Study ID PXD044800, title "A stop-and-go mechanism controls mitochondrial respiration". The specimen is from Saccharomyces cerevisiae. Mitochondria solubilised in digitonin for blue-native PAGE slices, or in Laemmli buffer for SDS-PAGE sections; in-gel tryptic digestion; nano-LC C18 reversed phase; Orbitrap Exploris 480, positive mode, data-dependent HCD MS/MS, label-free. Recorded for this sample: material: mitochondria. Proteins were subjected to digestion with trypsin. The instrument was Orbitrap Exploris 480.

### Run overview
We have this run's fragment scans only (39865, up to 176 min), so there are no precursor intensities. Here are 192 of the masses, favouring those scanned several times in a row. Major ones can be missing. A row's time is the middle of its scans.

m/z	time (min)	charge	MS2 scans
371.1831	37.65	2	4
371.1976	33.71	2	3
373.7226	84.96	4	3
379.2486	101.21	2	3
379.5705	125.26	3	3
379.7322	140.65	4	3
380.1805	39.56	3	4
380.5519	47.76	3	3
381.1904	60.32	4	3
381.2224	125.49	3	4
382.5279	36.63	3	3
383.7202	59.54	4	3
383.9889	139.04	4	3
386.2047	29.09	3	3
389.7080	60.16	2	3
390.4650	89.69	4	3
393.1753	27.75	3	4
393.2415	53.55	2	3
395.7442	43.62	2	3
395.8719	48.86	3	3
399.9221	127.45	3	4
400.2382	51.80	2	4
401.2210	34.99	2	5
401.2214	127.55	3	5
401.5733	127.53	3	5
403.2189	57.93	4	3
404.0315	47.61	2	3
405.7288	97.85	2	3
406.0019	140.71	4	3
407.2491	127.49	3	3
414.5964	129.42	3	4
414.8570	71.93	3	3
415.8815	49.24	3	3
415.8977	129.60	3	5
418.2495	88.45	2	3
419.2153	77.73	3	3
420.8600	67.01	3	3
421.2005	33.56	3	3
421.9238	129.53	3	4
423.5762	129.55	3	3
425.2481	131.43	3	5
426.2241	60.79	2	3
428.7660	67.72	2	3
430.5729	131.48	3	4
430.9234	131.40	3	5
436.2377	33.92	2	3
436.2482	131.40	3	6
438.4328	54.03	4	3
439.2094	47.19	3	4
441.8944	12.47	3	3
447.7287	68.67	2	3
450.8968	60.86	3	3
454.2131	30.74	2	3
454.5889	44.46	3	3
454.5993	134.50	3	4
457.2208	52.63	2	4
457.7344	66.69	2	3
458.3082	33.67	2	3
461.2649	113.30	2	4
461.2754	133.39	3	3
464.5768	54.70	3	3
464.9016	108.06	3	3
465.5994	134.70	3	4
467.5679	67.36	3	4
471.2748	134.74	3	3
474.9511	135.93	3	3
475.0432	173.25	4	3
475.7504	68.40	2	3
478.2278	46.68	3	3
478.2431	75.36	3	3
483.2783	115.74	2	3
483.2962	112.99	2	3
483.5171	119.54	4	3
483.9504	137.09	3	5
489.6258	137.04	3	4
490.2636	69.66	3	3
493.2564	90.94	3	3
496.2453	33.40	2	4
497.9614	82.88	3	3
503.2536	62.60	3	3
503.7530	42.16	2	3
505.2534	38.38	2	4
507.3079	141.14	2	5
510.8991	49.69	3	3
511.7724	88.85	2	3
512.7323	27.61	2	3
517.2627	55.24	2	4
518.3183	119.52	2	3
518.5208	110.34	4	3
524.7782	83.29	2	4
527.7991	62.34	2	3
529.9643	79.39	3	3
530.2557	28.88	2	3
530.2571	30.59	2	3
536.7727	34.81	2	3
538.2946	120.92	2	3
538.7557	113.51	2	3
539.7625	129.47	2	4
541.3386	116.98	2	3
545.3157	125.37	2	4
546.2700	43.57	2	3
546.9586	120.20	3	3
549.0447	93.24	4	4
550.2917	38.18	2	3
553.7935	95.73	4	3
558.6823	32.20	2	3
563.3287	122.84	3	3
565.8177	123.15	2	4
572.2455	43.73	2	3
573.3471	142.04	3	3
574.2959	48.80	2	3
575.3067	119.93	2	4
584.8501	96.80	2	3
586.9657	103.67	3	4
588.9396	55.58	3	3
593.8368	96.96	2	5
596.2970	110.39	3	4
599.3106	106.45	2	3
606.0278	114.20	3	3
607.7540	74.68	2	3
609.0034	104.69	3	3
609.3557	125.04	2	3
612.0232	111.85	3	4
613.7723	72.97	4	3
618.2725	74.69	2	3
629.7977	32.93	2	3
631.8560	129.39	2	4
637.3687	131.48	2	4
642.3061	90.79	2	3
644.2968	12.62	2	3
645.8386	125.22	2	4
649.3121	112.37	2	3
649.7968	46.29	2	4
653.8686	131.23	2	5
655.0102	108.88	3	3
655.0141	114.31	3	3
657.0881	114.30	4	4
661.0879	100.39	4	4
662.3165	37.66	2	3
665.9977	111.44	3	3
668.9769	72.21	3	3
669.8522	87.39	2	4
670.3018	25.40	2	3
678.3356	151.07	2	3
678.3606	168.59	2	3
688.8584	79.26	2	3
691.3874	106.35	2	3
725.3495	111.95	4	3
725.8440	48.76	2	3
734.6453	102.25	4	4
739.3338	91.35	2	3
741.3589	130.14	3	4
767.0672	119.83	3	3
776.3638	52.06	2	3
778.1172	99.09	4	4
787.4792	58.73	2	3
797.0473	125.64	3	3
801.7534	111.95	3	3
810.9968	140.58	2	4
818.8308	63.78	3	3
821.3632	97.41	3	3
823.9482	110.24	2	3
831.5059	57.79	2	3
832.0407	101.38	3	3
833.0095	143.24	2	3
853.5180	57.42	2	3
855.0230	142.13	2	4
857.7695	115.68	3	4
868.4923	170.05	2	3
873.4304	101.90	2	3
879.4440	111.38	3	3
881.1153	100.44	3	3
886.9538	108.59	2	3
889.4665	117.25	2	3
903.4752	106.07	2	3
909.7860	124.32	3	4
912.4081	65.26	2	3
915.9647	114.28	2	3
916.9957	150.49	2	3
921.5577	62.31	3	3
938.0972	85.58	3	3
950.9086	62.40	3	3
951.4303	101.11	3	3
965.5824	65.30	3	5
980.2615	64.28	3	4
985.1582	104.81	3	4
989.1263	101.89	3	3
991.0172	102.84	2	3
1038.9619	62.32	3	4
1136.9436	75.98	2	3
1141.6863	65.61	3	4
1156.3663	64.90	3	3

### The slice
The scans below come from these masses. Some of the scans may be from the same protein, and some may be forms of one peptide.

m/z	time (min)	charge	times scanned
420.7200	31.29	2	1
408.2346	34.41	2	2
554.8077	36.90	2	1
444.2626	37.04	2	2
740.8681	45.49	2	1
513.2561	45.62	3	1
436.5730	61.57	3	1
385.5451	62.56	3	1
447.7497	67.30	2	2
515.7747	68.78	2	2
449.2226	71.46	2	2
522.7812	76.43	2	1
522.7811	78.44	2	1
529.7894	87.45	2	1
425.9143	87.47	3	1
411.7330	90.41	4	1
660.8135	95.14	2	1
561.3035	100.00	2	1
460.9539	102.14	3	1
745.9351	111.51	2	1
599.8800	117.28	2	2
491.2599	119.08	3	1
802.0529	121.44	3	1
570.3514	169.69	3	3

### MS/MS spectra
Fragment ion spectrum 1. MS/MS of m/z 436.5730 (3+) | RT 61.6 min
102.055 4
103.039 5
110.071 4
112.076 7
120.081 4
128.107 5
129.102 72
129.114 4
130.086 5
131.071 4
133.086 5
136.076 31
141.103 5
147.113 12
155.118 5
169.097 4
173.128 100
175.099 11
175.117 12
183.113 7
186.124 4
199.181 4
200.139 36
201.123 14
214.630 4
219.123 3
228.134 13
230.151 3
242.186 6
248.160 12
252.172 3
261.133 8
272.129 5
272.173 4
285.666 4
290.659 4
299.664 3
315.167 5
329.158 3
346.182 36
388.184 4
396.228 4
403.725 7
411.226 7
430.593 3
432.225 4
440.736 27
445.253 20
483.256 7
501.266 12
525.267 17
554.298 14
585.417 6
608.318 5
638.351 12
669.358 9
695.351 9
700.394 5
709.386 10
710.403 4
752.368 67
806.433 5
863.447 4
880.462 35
Fragment assignments: 175.117: y_1, 346.182: y_3, 445.253: y_4, 608.318: y_5, 695.351: y_6, 752.368: y_7, 880.462: y_8, 440.736: y_8 2+, 554.298: y_10 2+, 201.123: b_2, 315.167: b_3, 700.394: b_7, 863.447: b_8, 329.158: y_3-NH3, 432.225: y_8-NH3 2+, 183.113: b_2-H2O, 411.226: b_4-NH3, 501.266: b_10-H2O 2+, 173.128: a_2, 186.124: internal KG, 200.139: internal IN-CO, 228.134: internal IN, 242.186: internal IK, 129.114: immonium R, 136.076: immonium Y
Possible sequences:
1. SINIKGSYVGNR (99%)
Protein: Alcohol dehydrogenase 3, mitochondrial (ADH3, P07246)

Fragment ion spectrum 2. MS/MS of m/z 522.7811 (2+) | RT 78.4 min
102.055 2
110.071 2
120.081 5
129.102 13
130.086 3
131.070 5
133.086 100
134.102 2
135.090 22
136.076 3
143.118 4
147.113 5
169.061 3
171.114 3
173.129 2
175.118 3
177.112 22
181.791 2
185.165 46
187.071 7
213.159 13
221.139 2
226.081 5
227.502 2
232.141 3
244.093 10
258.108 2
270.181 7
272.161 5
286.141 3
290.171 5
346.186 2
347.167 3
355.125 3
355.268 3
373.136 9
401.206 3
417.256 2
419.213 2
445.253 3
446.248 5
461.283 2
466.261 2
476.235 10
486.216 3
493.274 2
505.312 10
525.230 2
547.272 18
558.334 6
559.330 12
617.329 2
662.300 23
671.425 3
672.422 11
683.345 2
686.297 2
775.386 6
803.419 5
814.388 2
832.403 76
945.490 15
Fragment assignments: 147.113: y_1, 290.171: y_2, 419.213: y_3, 476.235: y_4, 547.272: y_5, 662.300: y_6, 775.386: y_7, 832.403: y_8, 945.490: y_9, 213.159: b_2, 270.181: b_3, 129.102: y_1-H2O, 130.086: y_1-NH3, 272.161: y_2-H2O, 401.206: y_3-H2O, 814.388: y_8-H2O, 185.165: a_2, 143.118: internal LG-CO, 171.114: internal LG, 187.071: internal DA, 244.093: internal DAG, 258.108: internal AGE, 286.141: internal GID, 373.136: internal DAGE, 102.055: immonium E
Possible sequences:
1. VLGIDAGEE[+14.0157]K (90%)
Protein: Alcohol dehydrogenase 3, mitochondrial (ADH3, P07246)

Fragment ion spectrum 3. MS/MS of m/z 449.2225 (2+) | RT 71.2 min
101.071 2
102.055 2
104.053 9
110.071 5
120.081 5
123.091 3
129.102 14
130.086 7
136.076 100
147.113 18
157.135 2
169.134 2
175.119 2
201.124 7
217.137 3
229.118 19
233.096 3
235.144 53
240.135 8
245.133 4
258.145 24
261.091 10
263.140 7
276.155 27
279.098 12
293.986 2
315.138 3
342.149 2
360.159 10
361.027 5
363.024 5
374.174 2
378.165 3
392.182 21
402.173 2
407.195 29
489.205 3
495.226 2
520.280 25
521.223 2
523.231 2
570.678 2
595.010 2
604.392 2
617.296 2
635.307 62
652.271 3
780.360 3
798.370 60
Fragment assignments: 147.113: y_1, 276.155: y_2, 407.195: y_3, 520.280: y_4, 635.307: y_5, 798.370: y_6, 263.140: b_2, 378.165: b_3, 129.102: y_1-H2O, 130.086: y_1-NH3, 258.145: y_2-H2O, 617.296: y_5-H2O, 780.360: y_6-H2O, 360.159: b_3-H2O, 235.144: a_2, 201.124: internal DL-CO, 217.137: internal LM-CO, 229.118: internal DL, 233.096: internal ME-CO, 245.133: internal LM, 261.091: internal ME, 279.098: internal YD, 374.174: internal LME, 392.182: internal YDL, 102.055: immonium E, 104.053: immonium M, 136.076: immonium Y
Possible sequences:
1. VYDLMEK (99%)
Protein: Alcohol dehydrogenase 3, mitochondrial (ADH3, P07246)

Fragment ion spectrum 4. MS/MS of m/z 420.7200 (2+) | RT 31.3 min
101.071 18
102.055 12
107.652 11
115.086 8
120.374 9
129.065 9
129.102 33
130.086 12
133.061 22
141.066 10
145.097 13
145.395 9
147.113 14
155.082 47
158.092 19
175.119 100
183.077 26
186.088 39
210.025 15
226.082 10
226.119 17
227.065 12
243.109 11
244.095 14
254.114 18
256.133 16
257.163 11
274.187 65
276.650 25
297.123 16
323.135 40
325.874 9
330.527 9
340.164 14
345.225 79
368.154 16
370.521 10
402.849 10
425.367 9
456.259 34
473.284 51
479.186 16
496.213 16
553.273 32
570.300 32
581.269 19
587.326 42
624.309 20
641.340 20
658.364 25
Fragment assignments: 175.119: y_1, 274.187: y_2, 345.225: y_3, 473.284: y_4, 587.326: y_5, 658.364: y_6, 183.077: b_2, 254.114: b_3, 368.154: b_4, 496.213: b_5, 158.092: y_1-NH3, 257.163: y_2-NH3, 456.259: y_4-NH3, 570.300: y_5-NH3, 641.340: y_6-NH3, 479.186: b_5-NH3, 155.082: a_2, 226.119: a_3, 340.164: a_4, 186.088: internal AN, 243.109: internal NQ, 101.071: immonium Q
Possible sequences:
1. [-17.0265]-QAANQAVR (99%)
Protein: Tricarboxylate transport protein (CTP1, P38152)

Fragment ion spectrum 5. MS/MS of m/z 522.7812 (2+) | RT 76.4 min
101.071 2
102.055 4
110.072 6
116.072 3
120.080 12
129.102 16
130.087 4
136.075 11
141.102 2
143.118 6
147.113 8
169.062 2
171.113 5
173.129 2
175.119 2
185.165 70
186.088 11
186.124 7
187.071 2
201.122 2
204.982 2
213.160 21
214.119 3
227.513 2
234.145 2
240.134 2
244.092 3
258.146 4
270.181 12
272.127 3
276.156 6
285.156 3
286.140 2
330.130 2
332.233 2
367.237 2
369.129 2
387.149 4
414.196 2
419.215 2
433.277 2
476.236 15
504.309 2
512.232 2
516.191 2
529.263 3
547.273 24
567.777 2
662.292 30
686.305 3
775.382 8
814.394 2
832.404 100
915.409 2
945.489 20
Same precursor as scan 2, but 2 min earlier. A modification may sit on another residue here, which would move the fragments between the two sites. The peaks in common include scan 2's b_3, y_1, y_3, y_4, y_5, y_7, y_8 and y_9.
Fragment assignments: 147.113: y_1, 276.156: y_2, 419.215: y_3, 476.236: y_4, 547.273: y_5, 775.382: y_7, 832.404: y_8, 945.489: y_9, 213.160: b_2, 270.181: b_3, 129.102: y_1-H2O, 130.087: y_1-NH3, 258.146: y_2-H2O, 529.263: y_5-H2O, 814.394: y_8-H2O, 185.165: a_2, 143.118: internal LG-CO, 171.113: internal LG, 187.071: internal DA, 244.092: internal DAG, 286.140: internal GID, 330.130: internal GE[+14.0157]E, 387.149: internal DAGE[+14.0157], 102.055: immonium E
Possible sequences:
1. VLGIDAGE[+14.0157]EK (90%)
Protein: Alcohol dehydrogenase 3, mitochondrial (ADH3, P07246)

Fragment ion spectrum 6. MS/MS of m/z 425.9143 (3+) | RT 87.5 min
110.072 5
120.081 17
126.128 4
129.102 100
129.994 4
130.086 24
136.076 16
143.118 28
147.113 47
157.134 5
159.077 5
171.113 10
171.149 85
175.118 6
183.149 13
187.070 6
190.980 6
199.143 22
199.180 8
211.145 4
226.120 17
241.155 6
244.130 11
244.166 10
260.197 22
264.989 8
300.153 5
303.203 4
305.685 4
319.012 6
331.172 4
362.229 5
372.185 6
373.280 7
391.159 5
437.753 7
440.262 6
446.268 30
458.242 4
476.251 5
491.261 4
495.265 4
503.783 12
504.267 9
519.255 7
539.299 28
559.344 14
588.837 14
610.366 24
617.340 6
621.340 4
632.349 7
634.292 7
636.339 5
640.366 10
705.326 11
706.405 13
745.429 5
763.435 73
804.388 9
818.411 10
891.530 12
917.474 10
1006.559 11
Fragment assignments: 147.113: y_1, 260.197: y_2, 373.280: y_3, 559.344: y_5, 763.435: y_7, 891.530: y_8, 446.268: y_8 2+, 1006.559: y_9, 503.783: y_9 2+, 539.299: y_10 2+, 588.837: y_11 2+, 199.143: b_2, 129.102: y_1-H2O, 130.086: y_1-NH3, 745.429: y_7-H2O, 437.753: y_8-NH3 2+, 495.265: y_9-NH3 2+, 171.149: a_2, 143.118: internal VA-CO, 159.077: internal AD-CO, 171.113: internal VA, 187.070: internal AD, 244.130: internal DK, 300.153: internal GEI, 372.185: internal ADKG, 391.159: internal GFGE, 120.081: immonium F
Possible sequences:
1. VVADKGFGEILK (99%)
Protein: Large ribosomal subunit protein uL13m (MRPL23, Q12487)

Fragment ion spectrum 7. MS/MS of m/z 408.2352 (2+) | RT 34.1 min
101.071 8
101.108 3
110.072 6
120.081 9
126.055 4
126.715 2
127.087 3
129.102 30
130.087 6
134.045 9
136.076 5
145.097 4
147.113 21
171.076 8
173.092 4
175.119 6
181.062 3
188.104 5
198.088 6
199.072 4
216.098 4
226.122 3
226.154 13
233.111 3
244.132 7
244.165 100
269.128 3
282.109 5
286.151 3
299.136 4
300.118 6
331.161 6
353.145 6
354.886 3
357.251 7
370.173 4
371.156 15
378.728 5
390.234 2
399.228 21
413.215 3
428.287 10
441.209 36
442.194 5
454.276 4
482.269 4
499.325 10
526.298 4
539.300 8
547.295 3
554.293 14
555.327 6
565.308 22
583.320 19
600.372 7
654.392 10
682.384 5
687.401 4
Fragment assignments: 147.113: y_1, 244.165: y_2, 357.251: y_3, 428.287: y_4, 499.325: y_5, 600.372: y_6, 687.401: y_7, 216.098: b_2, 129.102: y_1-H2O, 130.087: y_1-NH3, 226.154: y_2-H2O, 198.088: b_2-H2O, 199.072: b_2-NH3, 299.136: b_3-H2O, 300.118: b_3-NH3, 370.173: b_4-H2O, 371.156: b_4-NH3, 441.209: b_5-H2O, 442.194: b_5-NH3, 554.293: b_6-H2O, 101.071: a_1, 188.104: a_2, 399.228: prec-H2O 2+, 145.097: internal TA-CO, 173.092: internal TA, 244.132: internal TAA, 331.161: internal STAA, 101.108: immonium K
Possible sequences:
1. QSTAAIPK (99%)
Protein: Alcohol dehydrogenase 3, mitochondrial (ADH3, P07246)

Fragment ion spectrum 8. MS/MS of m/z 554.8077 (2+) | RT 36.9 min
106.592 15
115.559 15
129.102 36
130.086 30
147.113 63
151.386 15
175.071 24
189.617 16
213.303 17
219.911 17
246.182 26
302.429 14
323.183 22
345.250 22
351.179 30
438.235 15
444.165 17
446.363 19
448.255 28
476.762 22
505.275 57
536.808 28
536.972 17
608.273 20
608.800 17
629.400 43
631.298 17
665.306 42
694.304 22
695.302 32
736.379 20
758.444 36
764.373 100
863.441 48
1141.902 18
Fragment assignments: 147.113: y_1, 246.182: y_2, 345.250: y_3, 629.400: y_7, 758.444: y_8, 448.255: y_9 2+, 476.762: y_10 2+, 505.275: y_11 2+, 351.179: b_4, 608.273: b_7, 665.306: b_8, 764.373: b_9, 863.441: b_10, 130.086: y_1-NH3, 129.102: a_2, 323.183: a_4, 736.379: a_9
Possible sequences:
1. VGGHEGAGVVVK (99%)
Protein: Alcohol dehydrogenase 3, mitochondrial (ADH3, P07246)

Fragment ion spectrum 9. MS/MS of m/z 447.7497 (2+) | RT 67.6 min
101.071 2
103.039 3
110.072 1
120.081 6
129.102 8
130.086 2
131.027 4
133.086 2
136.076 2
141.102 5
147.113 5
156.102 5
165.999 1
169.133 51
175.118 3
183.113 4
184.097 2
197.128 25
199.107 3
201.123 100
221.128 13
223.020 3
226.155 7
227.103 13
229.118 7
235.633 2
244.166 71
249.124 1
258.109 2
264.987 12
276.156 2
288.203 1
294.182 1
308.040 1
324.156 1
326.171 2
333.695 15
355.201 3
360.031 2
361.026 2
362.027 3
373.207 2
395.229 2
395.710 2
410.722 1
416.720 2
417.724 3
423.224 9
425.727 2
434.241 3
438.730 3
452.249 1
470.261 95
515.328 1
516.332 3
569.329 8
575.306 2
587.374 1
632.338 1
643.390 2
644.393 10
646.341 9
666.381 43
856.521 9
Fragment assignments: 147.113: y_1, 244.166: y_2, 373.207: y_3, 470.261: y_4, 235.633: y_4 2+, 569.329: y_5, 666.381: y_6, 333.695: y_6 2+, 229.118: b_2, 326.171: b_3, 129.102: y_1-H2O, 130.086: y_1-NH3, 226.155: y_2-H2O, 355.201: y_3-H2O, 452.249: y_4-H2O, 201.123: a_2, 169.133: internal PV-CO, 197.128: internal PV, 199.107: internal PE-CO, 227.103: internal PE, 294.182: internal PVP, 324.156: internal PEP, 423.224: internal PVPE
Possible sequences:
1. DIPVPEPK (99%)
Protein: Alcohol dehydrogenase 3, mitochondrial (ADH3, P07246)

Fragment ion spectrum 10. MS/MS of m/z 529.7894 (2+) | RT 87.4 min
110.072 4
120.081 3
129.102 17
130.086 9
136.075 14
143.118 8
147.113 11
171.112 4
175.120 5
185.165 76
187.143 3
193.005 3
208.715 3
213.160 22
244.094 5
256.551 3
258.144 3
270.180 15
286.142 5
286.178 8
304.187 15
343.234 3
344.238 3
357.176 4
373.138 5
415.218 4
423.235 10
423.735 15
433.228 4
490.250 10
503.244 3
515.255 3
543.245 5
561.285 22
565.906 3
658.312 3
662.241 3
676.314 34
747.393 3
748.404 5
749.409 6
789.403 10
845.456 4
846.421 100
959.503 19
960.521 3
Compared with scan 5, this peptide measures about 14.02 Da heavier. Shared peaks include scan 5's b_2, b_3 and y_1. Moved by the same mass: that scan's y_3 to 433.228, y_4 to 490.250, y_5 to 561.285, y_7 to 789.403, y_8 to 846.421.
Fragment assignments: 147.113: y_1, 433.228: y_3, 490.250: y_4, 561.285: y_5, 676.314: y_6, 789.403: y_7, 846.421: y_8, 959.503: y_9, 213.160: b_2, 270.180: b_3, 129.102: y_1-H2O, 130.086: y_1-NH3, 415.218: y_3-H2O, 658.312: y_6-H2O, 185.165: a_2, 143.118: internal LG-CO, 171.112: internal LG, 244.094: internal DAG, 286.142: internal GID, 357.176: internal GIDA
Possible sequences:
1. VLGIDAGE[+14.0157]E[+14.0157]K (90%)
Protein: Alcohol dehydrogenase 3, mitochondrial (ADH3, P07246)

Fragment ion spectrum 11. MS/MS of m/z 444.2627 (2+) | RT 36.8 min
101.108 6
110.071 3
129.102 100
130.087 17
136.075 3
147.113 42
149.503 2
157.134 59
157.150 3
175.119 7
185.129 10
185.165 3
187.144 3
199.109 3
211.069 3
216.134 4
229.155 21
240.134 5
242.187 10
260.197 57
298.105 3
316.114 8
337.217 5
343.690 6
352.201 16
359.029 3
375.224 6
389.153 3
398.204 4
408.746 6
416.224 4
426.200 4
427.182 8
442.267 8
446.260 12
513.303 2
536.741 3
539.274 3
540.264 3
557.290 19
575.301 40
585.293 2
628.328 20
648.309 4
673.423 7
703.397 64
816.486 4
Fragment assignments: 147.113: y_1, 260.197: y_2, 375.224: y_3, 446.260: y_4, 575.301: y_5, 703.397: y_6, 352.201: y_6 2+, 816.486: y_7, 408.746: y_7 2+, 185.129: b_2, 442.267: b_4, 513.303: b_5, 628.328: b_6, 129.102: y_1-H2O, 130.087: y_1-NH3, 242.187: y_2-H2O, 557.290: y_5-H2O, 343.690: y_6-NH3 2+, 157.134: a_2, 298.105: internal EAD-H2O, 316.114: internal EAD, 101.108: immonium K
Possible sequences:
1. ALKEADLK (99%)
Protein: Alcohol dehydrogenase 3, mitochondrial (ADH3, P07246)

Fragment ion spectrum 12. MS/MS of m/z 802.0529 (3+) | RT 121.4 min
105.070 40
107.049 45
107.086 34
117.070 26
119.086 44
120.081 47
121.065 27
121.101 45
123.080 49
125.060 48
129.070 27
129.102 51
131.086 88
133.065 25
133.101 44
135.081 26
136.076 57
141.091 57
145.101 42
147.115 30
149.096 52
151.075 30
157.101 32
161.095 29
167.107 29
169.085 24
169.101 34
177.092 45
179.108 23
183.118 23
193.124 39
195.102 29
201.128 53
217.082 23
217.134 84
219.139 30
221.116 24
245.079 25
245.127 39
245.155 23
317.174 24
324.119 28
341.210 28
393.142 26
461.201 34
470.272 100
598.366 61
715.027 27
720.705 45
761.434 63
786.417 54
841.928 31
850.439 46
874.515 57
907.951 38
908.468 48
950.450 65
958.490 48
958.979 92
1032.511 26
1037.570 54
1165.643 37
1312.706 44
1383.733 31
Fragment assignments: 470.272: y_4, 598.366: y_5, 761.434: y_6, 874.515: y_7, 1037.570: y_8, 1165.643: y_9, 1312.706: y_10, 1383.733: y_11, 786.417: y_13 2+, 850.439: y_14 2+, 907.951: y_15 2+, 958.490: y_16 2+, 245.079: b_2, 841.928: y_14-NH3 2+, 324.119: b_3-H2O, 217.082: a_2, 461.201: internal DPFT, 120.081: immonium F, 136.076: immonium Y
Possible sequences:
1. EDPFTDQSTAFQYLYKPTPR (99%)
Protein: MIOREX complex component 7 (MRX7, P53869)

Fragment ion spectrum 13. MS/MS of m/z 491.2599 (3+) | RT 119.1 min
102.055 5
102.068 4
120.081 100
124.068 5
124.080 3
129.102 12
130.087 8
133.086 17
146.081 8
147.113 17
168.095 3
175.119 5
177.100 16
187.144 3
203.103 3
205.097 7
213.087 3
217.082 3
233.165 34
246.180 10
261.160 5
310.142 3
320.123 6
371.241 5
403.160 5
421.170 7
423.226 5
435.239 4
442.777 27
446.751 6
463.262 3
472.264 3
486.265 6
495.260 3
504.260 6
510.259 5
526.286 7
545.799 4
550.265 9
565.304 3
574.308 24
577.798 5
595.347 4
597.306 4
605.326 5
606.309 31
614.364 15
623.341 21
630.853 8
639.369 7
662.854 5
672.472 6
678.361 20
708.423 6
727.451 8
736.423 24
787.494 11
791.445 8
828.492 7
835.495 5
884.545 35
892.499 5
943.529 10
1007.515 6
Fragment assignments: 175.119: y_1, 435.239: y_3, 550.265: y_4, 678.361: y_5, 791.445: y_6, 892.499: y_7, 446.751: y_7 2+, 1007.515: y_8, 504.260: y_8 2+, 577.798: y_9 2+, 606.309: y_10 2+, 662.854: y_11 2+, 261.160: b_2, 371.241: y_3-CH4SO, 486.265: y_4-CH4SO, 614.364: y_5-CH4SO, 727.451: y_6-CH4SO, 828.492: y_7-CH4SO, 943.529: y_8-CH4SO, 472.264: y_8-CH4SO 2+, 495.260: y_8-H2O 2+, 545.799: y_9-CH4SO 2+, 574.308: y_10-CH4SO 2+, 597.306: y_10-H2O 2+, 630.853: y_11-CH4SO 2+, 233.165: a_2, 320.123: internal GFD, 421.170: internal GFDT, 120.081: immonium F
Possible sequences:
1. FLGFDTIKDM[+15.9949]LR (99%)
Protein: Tricarboxylate transport protein (CTP1, P38152)

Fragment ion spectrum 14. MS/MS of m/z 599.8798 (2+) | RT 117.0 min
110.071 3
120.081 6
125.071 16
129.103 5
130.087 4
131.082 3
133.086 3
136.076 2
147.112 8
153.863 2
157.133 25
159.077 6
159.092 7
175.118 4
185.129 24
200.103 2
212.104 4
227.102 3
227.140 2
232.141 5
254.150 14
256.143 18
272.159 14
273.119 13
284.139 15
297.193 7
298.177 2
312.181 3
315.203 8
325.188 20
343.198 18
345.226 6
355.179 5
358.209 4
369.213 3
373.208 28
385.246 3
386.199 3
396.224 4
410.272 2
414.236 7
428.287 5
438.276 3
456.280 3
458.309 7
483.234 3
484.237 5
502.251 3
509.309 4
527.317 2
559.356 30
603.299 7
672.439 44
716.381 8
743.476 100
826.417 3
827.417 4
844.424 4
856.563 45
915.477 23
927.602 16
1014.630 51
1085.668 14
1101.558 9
Fragment assignments: 175.118: y_1, 232.141: y_2, 345.226: y_3, 458.309: y_4, 559.356: y_5, 672.439: y_6, 743.476: y_7, 856.563: y_8, 927.602: y_9, 1014.630: y_10, 1085.668: y_11, 185.129: b_2, 272.159: b_3, 343.198: b_4, 456.280: b_5, 527.317: b_6, 254.150: b_3-H2O, 325.188: b_4-H2O, 438.276: b_5-H2O, 509.309: b_6-H2O, 157.133: a_2, 315.203: a_4, 428.287: a_5, 131.082: internal AS-CO, 159.077: internal AS, 385.246: internal TLIG
Possible sequences:
1. LASAIAITLIGR (99%)
Protein: Large ribosomal subunit protein uL13m (MRPL23, Q12487)

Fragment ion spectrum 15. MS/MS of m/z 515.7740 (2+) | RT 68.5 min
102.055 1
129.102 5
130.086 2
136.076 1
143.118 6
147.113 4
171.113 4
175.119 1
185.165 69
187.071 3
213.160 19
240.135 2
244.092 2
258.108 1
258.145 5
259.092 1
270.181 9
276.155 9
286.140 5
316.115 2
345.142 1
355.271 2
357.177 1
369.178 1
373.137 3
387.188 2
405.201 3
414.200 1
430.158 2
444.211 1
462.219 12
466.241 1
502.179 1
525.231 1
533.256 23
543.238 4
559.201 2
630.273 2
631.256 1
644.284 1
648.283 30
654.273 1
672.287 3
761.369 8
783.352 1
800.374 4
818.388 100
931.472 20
Against scan 2, the neutral mass is about 14.01 Da lighter. The peaks in common include scan 2's b_2, b_3 and y_1. Moved by the same mass: scan 2's y_2 to 276.155, y_3 to 405.201, y_4 to 462.219, y_5 to 533.256, y_6 to 648.283.
Fragment assignments: 147.113: y_1, 276.155: y_2, 405.201: y_3, 462.219: y_4, 533.256: y_5, 648.283: y_6, 761.369: y_7, 818.388: y_8, 931.472: y_9, 466.241: y_9 2+, 213.160: b_2, 270.181: b_3, 129.102: y_1-H2O, 130.086: y_1-NH3, 258.145: y_2-H2O, 387.188: y_3-H2O, 444.211: y_4-H2O, 630.273: y_6-H2O, 631.256: y_6-NH3, 800.374: y_8-H2O, 185.165: a_2, 143.118: internal LG-CO, 171.113: internal LG, 187.071: internal DA, 244.092: internal DAG, 258.108: internal AGE, 259.092: internal EE, 286.140: internal GID, 316.115: internal GEE, 357.177: internal GIDA, 373.137: internal DAGE, 102.055: immonium E
Possible sequences:
1. VLGIDAGEEK (99%)
Protein: Alcohol dehydrogenase 3, mitochondrial (ADH3, P07246)

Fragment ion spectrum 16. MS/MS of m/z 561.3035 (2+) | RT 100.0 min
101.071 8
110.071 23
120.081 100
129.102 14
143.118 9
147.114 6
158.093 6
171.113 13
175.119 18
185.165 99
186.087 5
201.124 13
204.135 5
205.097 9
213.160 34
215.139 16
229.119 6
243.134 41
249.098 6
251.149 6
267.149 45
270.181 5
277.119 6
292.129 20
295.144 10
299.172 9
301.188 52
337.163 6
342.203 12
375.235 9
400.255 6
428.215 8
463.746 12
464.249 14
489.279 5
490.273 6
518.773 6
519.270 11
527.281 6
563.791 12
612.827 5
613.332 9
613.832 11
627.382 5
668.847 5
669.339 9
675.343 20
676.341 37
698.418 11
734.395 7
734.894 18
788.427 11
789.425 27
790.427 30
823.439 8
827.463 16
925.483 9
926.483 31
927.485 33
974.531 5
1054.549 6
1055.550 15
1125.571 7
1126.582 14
Fragment assignments: 147.114: y_1, 204.135: y_2, 301.188: y_3, 400.255: y_4, 627.382: y_6, 698.418: y_7, 827.463: y_8, 974.531: y_9, 295.144: b_2, 129.102: y_1-H2O, 267.149: a_2, 299.172: internal ALN, 428.215: internal EALN, 120.081: immonium F
Possible sequences:
1. FFEALNVPGK (99%)
Protein: Mitochondrial inner membrane i-AAA protease supercomplex subunit MGR3 (MGR3, Q04472)

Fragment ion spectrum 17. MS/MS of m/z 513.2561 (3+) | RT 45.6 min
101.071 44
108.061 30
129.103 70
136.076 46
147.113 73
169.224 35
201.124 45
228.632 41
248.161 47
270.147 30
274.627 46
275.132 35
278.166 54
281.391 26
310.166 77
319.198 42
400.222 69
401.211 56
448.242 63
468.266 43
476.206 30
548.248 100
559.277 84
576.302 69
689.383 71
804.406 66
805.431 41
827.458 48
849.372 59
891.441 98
Fragment assignments: 147.113: y_1, 248.161: y_2, 319.198: y_3, 448.242: y_4, 576.302: y_5, 689.383: y_6, 804.406: y_7, 891.441: y_8, 401.211: b_3, 548.248: b_4, 274.627: b_4 2+, 849.372: b_7, 129.103: y_1-H2O, 559.277: y_5-NH3, 270.147: b_2-NH3, 101.071: immonium Q
Possible sequences:
1. [+57.0215]-TKNM[+15.9949]VSDIQEATK (40%)
2. TK[+57.0215]NM[+15.9949]VSDIQEATK (30%)
The peaks do not settle the modification site.
Protein: Alcohol dehydrogenase 3, mitochondrial (ADH3, P07246), if the peptide is right

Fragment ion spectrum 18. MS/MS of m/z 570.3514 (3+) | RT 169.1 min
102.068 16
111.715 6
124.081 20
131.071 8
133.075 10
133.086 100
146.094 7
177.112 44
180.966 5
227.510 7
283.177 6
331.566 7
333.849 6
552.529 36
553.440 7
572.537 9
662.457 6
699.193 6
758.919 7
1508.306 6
Fragment assignments: none
Possible sequences: no peptide assigned

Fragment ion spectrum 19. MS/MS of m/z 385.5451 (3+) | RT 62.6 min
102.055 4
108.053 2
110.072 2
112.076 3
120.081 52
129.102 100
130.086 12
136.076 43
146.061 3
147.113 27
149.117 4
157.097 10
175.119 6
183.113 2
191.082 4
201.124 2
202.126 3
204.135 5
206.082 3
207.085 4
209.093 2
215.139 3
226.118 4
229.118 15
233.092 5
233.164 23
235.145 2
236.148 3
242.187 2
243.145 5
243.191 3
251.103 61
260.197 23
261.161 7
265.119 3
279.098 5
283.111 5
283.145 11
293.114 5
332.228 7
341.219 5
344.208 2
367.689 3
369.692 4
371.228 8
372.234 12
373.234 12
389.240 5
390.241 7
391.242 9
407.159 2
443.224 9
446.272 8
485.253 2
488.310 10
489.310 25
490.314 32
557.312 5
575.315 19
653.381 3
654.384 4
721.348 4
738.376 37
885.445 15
Fragment assignments: 147.113: y_1, 204.135: y_2, 332.228: y_3, 446.272: y_4, 575.315: y_5, 738.376: y_6, 369.692: y_6 2+, 885.445: y_7, 443.224: y_7 2+, 157.097: b_2, 130.086: y_1-NH3, 721.348: y_6-NH3, 129.102: a_2, 242.187: a_3, 233.164: internal IF-CO, 243.145: internal NK, 261.161: internal IF, 265.119: internal YE-CO, 293.114: internal YE, 407.159: internal YEN, 102.055: immonium E, 120.081: immonium F, 136.076: immonium Y
Possible sequences:
1. GVIFYENKGK (99%)
Protein: Alcohol dehydrogenase 3, mitochondrial (ADH3, P07246)

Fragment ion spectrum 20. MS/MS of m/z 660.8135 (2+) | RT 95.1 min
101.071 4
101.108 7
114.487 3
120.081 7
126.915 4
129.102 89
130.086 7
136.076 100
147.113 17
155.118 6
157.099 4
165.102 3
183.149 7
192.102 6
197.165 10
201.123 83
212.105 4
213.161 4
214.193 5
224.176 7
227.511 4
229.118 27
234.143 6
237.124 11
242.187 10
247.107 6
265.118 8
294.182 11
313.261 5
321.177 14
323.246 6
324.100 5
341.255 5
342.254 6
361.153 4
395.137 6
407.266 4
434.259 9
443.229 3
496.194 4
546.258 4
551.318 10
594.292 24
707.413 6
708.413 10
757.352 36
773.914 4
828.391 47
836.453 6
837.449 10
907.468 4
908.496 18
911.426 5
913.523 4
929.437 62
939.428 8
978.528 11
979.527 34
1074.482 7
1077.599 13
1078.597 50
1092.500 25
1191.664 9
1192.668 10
Fragment assignments: 147.113: y_1, 234.143: y_2, 321.177: y_3, 434.259: y_4, 594.292: y_5, 757.352: y_6, 828.391: y_7, 929.437: y_8, 1092.500: y_9, 229.118: b_2, 129.102: y_1-H2O, 130.086: y_1-NH3, 911.426: y_8-H2O, 1074.482: y_9-H2O, 546.258: b_5-H2O, 201.123: a_2, 237.124: internal YT-CO, 247.107: internal YT-H2O, 265.118: internal YT, 324.100: internal YC[+57.0215], 361.153: internal C[+57.0215]LS, 395.137: internal AYC[+57.0215], 101.108: immonium K, 136.076: immonium Y
Possible sequences:
1. DLYTAYC[+57.0215]LSSK (99%)
Protein: Mitochondrial inner membrane i-AAA protease supercomplex subunit MGR3 (MGR3, Q04472)

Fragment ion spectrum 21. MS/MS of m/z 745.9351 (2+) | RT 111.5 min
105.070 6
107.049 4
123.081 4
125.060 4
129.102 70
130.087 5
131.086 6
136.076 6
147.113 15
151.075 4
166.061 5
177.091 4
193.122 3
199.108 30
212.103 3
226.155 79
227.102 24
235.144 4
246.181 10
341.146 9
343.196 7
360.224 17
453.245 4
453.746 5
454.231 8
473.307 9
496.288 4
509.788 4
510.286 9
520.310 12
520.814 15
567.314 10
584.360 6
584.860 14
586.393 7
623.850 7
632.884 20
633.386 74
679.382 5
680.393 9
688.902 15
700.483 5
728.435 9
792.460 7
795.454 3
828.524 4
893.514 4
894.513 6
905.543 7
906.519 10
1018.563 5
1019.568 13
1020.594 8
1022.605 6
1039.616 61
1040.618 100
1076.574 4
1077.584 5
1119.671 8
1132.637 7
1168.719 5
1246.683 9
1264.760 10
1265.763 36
Fragment assignments: 147.113: y_1, 246.181: y_2, 360.224: y_3, 473.307: y_4, 586.393: y_5, 828.524: y_7, 1039.616: y_9, 520.310: y_9 2+, 584.360: y_10 2+, 1264.760: y_11, 632.884: y_11 2+, 227.102: b_2, 453.245: b_8 2+, 1018.563: b_9, 509.788: b_9 2+, 129.102: y_1-H2O, 130.087: y_1-NH3, 343.196: y_3-NH3, 688.902: y_12-NH3 2+, 199.108: a_2, 341.146: internal PNE, 454.231: internal PNEI, 567.314: internal PNEIL, 679.382: internal PKPNEI
Possible sequences:
1. PEPKPNEILINVK (99%)
Protein: Alcohol dehydrogenase 3, mitochondrial (ADH3, P07246)

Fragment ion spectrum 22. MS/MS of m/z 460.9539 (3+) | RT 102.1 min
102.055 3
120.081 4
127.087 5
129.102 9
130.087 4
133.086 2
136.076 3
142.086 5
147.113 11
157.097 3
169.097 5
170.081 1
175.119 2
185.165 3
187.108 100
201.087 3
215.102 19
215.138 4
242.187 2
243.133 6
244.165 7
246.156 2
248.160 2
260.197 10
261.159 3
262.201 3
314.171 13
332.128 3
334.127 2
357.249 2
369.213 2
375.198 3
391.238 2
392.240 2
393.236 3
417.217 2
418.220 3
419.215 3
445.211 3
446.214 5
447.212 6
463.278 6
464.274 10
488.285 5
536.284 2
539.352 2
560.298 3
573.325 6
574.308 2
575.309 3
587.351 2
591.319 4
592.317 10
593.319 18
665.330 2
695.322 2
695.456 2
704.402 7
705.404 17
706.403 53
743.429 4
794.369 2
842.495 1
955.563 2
Fragment assignments: 147.113: y_1, 244.165: y_2, 357.249: y_3, 573.325: y_5, 743.429: y_7, 842.495: y_8, 539.352: b_5, 129.102: y_1-H2O, 130.087: y_1-NH3, 157.097: a_2, 102.055: immonium E
Possible sequences:
1. SPIKIVGLSELPK (90%)
Protein: Alcohol dehydrogenase 3, mitochondrial (ADH3, P07246)

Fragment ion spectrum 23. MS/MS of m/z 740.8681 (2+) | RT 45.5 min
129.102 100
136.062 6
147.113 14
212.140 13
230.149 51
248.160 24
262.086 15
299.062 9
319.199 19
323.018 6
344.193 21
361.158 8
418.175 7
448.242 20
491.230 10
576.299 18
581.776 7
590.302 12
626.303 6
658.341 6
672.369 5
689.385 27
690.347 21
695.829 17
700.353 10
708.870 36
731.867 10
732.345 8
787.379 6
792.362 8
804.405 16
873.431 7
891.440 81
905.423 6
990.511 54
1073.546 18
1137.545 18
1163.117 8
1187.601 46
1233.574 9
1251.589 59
Fragment assignments: 147.113: y_1, 248.160: y_2, 319.199: y_3, 448.242: y_4, 576.299: y_5, 689.385: y_6, 804.405: y_7, 891.440: y_8, 990.511: y_9, 1137.545: y_10, 1251.589: y_11, 626.303: y_11 2+, 690.347: y_12 2+, 230.149: b_2, 344.193: b_3, 491.230: b_4, 590.302: b_5, 792.362: b_7, 581.776: b_10 2+, 1233.574: b_11, 129.102: y_1-H2O, 787.379: y_7-NH3, 873.431: y_8-H2O, 1073.546: y_10-CH4SO, 212.140: b_2-H2O, 708.870: prec-CH4SO 2+, 731.867: prec-H2O 2+, 262.086: internal NM[+15.9949]
Possible sequences:
1. TKNM[+15.9949]VSDIQEATK (99%)
Protein: Alcohol dehydrogenase 3, mitochondrial (ADH3, P07246)

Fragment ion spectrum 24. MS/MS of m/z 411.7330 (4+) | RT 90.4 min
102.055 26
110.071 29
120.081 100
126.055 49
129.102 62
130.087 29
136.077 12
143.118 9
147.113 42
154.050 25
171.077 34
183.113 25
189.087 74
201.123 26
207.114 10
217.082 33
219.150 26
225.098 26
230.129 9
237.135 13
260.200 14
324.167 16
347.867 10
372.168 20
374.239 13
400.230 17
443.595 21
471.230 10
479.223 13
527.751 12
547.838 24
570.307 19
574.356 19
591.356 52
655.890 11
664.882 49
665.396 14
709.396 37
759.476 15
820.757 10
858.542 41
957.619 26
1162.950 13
Fragment assignments: 147.113: y_1, 260.200: y_2, 374.239: y_3, 574.356: y_5, 759.476: y_6, 858.542: y_7, 957.619: y_8, 547.838: y_9 2+, 591.356: y_10 2+, 664.882: y_11 2+, 443.595: y_11 3+, 217.082: b_2, 129.102: y_1-H2O, 130.087: y_1-NH3, 655.890: y_11-H2O 2+, 570.307: b_10-H2O 2+, 189.087: a_2, 183.113: internal SI-H2O, 201.123: internal SI, 225.098: internal SH, 237.135: internal HV, 324.167: internal SHV, 372.168: internal FSH, 102.055: immonium E, 110.071: immonium H, 120.081: immonium F
Possible sequences:
1. SEVFSHVVK[+57.0215]SINIK (90%)
Protein: Alcohol dehydrogenase 3, mitochondrial (ADH3, P07246)

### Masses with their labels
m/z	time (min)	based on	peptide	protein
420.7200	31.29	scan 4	[-17.0265]-QAANQAVR	CTP1
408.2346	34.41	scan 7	QSTAAIPK	ADH3
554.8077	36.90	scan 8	VGGHEGAGVVVK	ADH3
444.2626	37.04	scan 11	ALKEADLK	ADH3
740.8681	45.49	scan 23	TKNM[+15.9949]VSDIQEATK	ADH3
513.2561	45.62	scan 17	[+57.0215]-TKNM[+15.9949]VSDIQEATK (only a guess)	ADH3, if the peptide is right
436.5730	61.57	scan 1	SINIKGSYVGNR	ADH3
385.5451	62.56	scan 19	GVIFYENKGK	ADH3
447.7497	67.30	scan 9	DIPVPEPK	ADH3
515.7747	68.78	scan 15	VLGIDAGEEK	ADH3
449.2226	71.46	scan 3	VYDLMEK	ADH3
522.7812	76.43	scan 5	VLGIDAGE[+14.0157]EK	ADH3
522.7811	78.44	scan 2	VLGIDAGEE[+14.0157]K	ADH3
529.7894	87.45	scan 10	VLGIDAGE[+14.0157]E[+14.0157]K	ADH3
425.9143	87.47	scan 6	VVADKGFGEILK	MRPL23
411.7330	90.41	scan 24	SEVFSHVVK[+57.0215]SINIK	ADH3
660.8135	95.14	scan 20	DLYTAYC[+57.0215]LSSK	MGR3
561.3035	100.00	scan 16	FFEALNVPGK	MGR3
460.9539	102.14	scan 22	SPIKIVGLSELPK	ADH3
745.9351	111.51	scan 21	PEPKPNEILINVK	ADH3
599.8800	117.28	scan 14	LASAIAITLIGR	MRPL23
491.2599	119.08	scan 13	FLGFDTIKDM[+15.9949]LR	CTP1
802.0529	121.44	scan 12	EDPFTDQSTAFQYLYKPTPR	MRX7
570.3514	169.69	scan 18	unknown	-

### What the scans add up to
- Scans 1, 2, 3, 5, 7, 8, 9, 10, 11, 15, 19, 21, 22, 23 and 24: 12 peptides of Alcohol dehydrogenase 3, mitochondrial (ADH3, P07246). These scans cover residues 25-32, 36-45, 50-66, 91-102, 189-196, 225-234, 252-264, 306-326 and 343-362 of its 375 residues. Scan 17 may belong here too.
- Scans 4 and 13: 2 peptides of Tricarboxylate transport protein (CTP1, P38152). These scans cover residues 88-99 and 182-189 of its 299 residues.
- Scans 6 and 14: 2 peptides of Large ribosomal subunit protein uL13m (MRPL23, Q12487). These scans cover residues 31-42 and 95-106 of its 163 residues.
- Scans 16 and 20: 2 peptides of Mitochondrial inner membrane i-AAA protease supercomplex subunit MGR3 (MGR3, Q04472). These scans cover residues 184-193 and 310-320 of its 501 residues.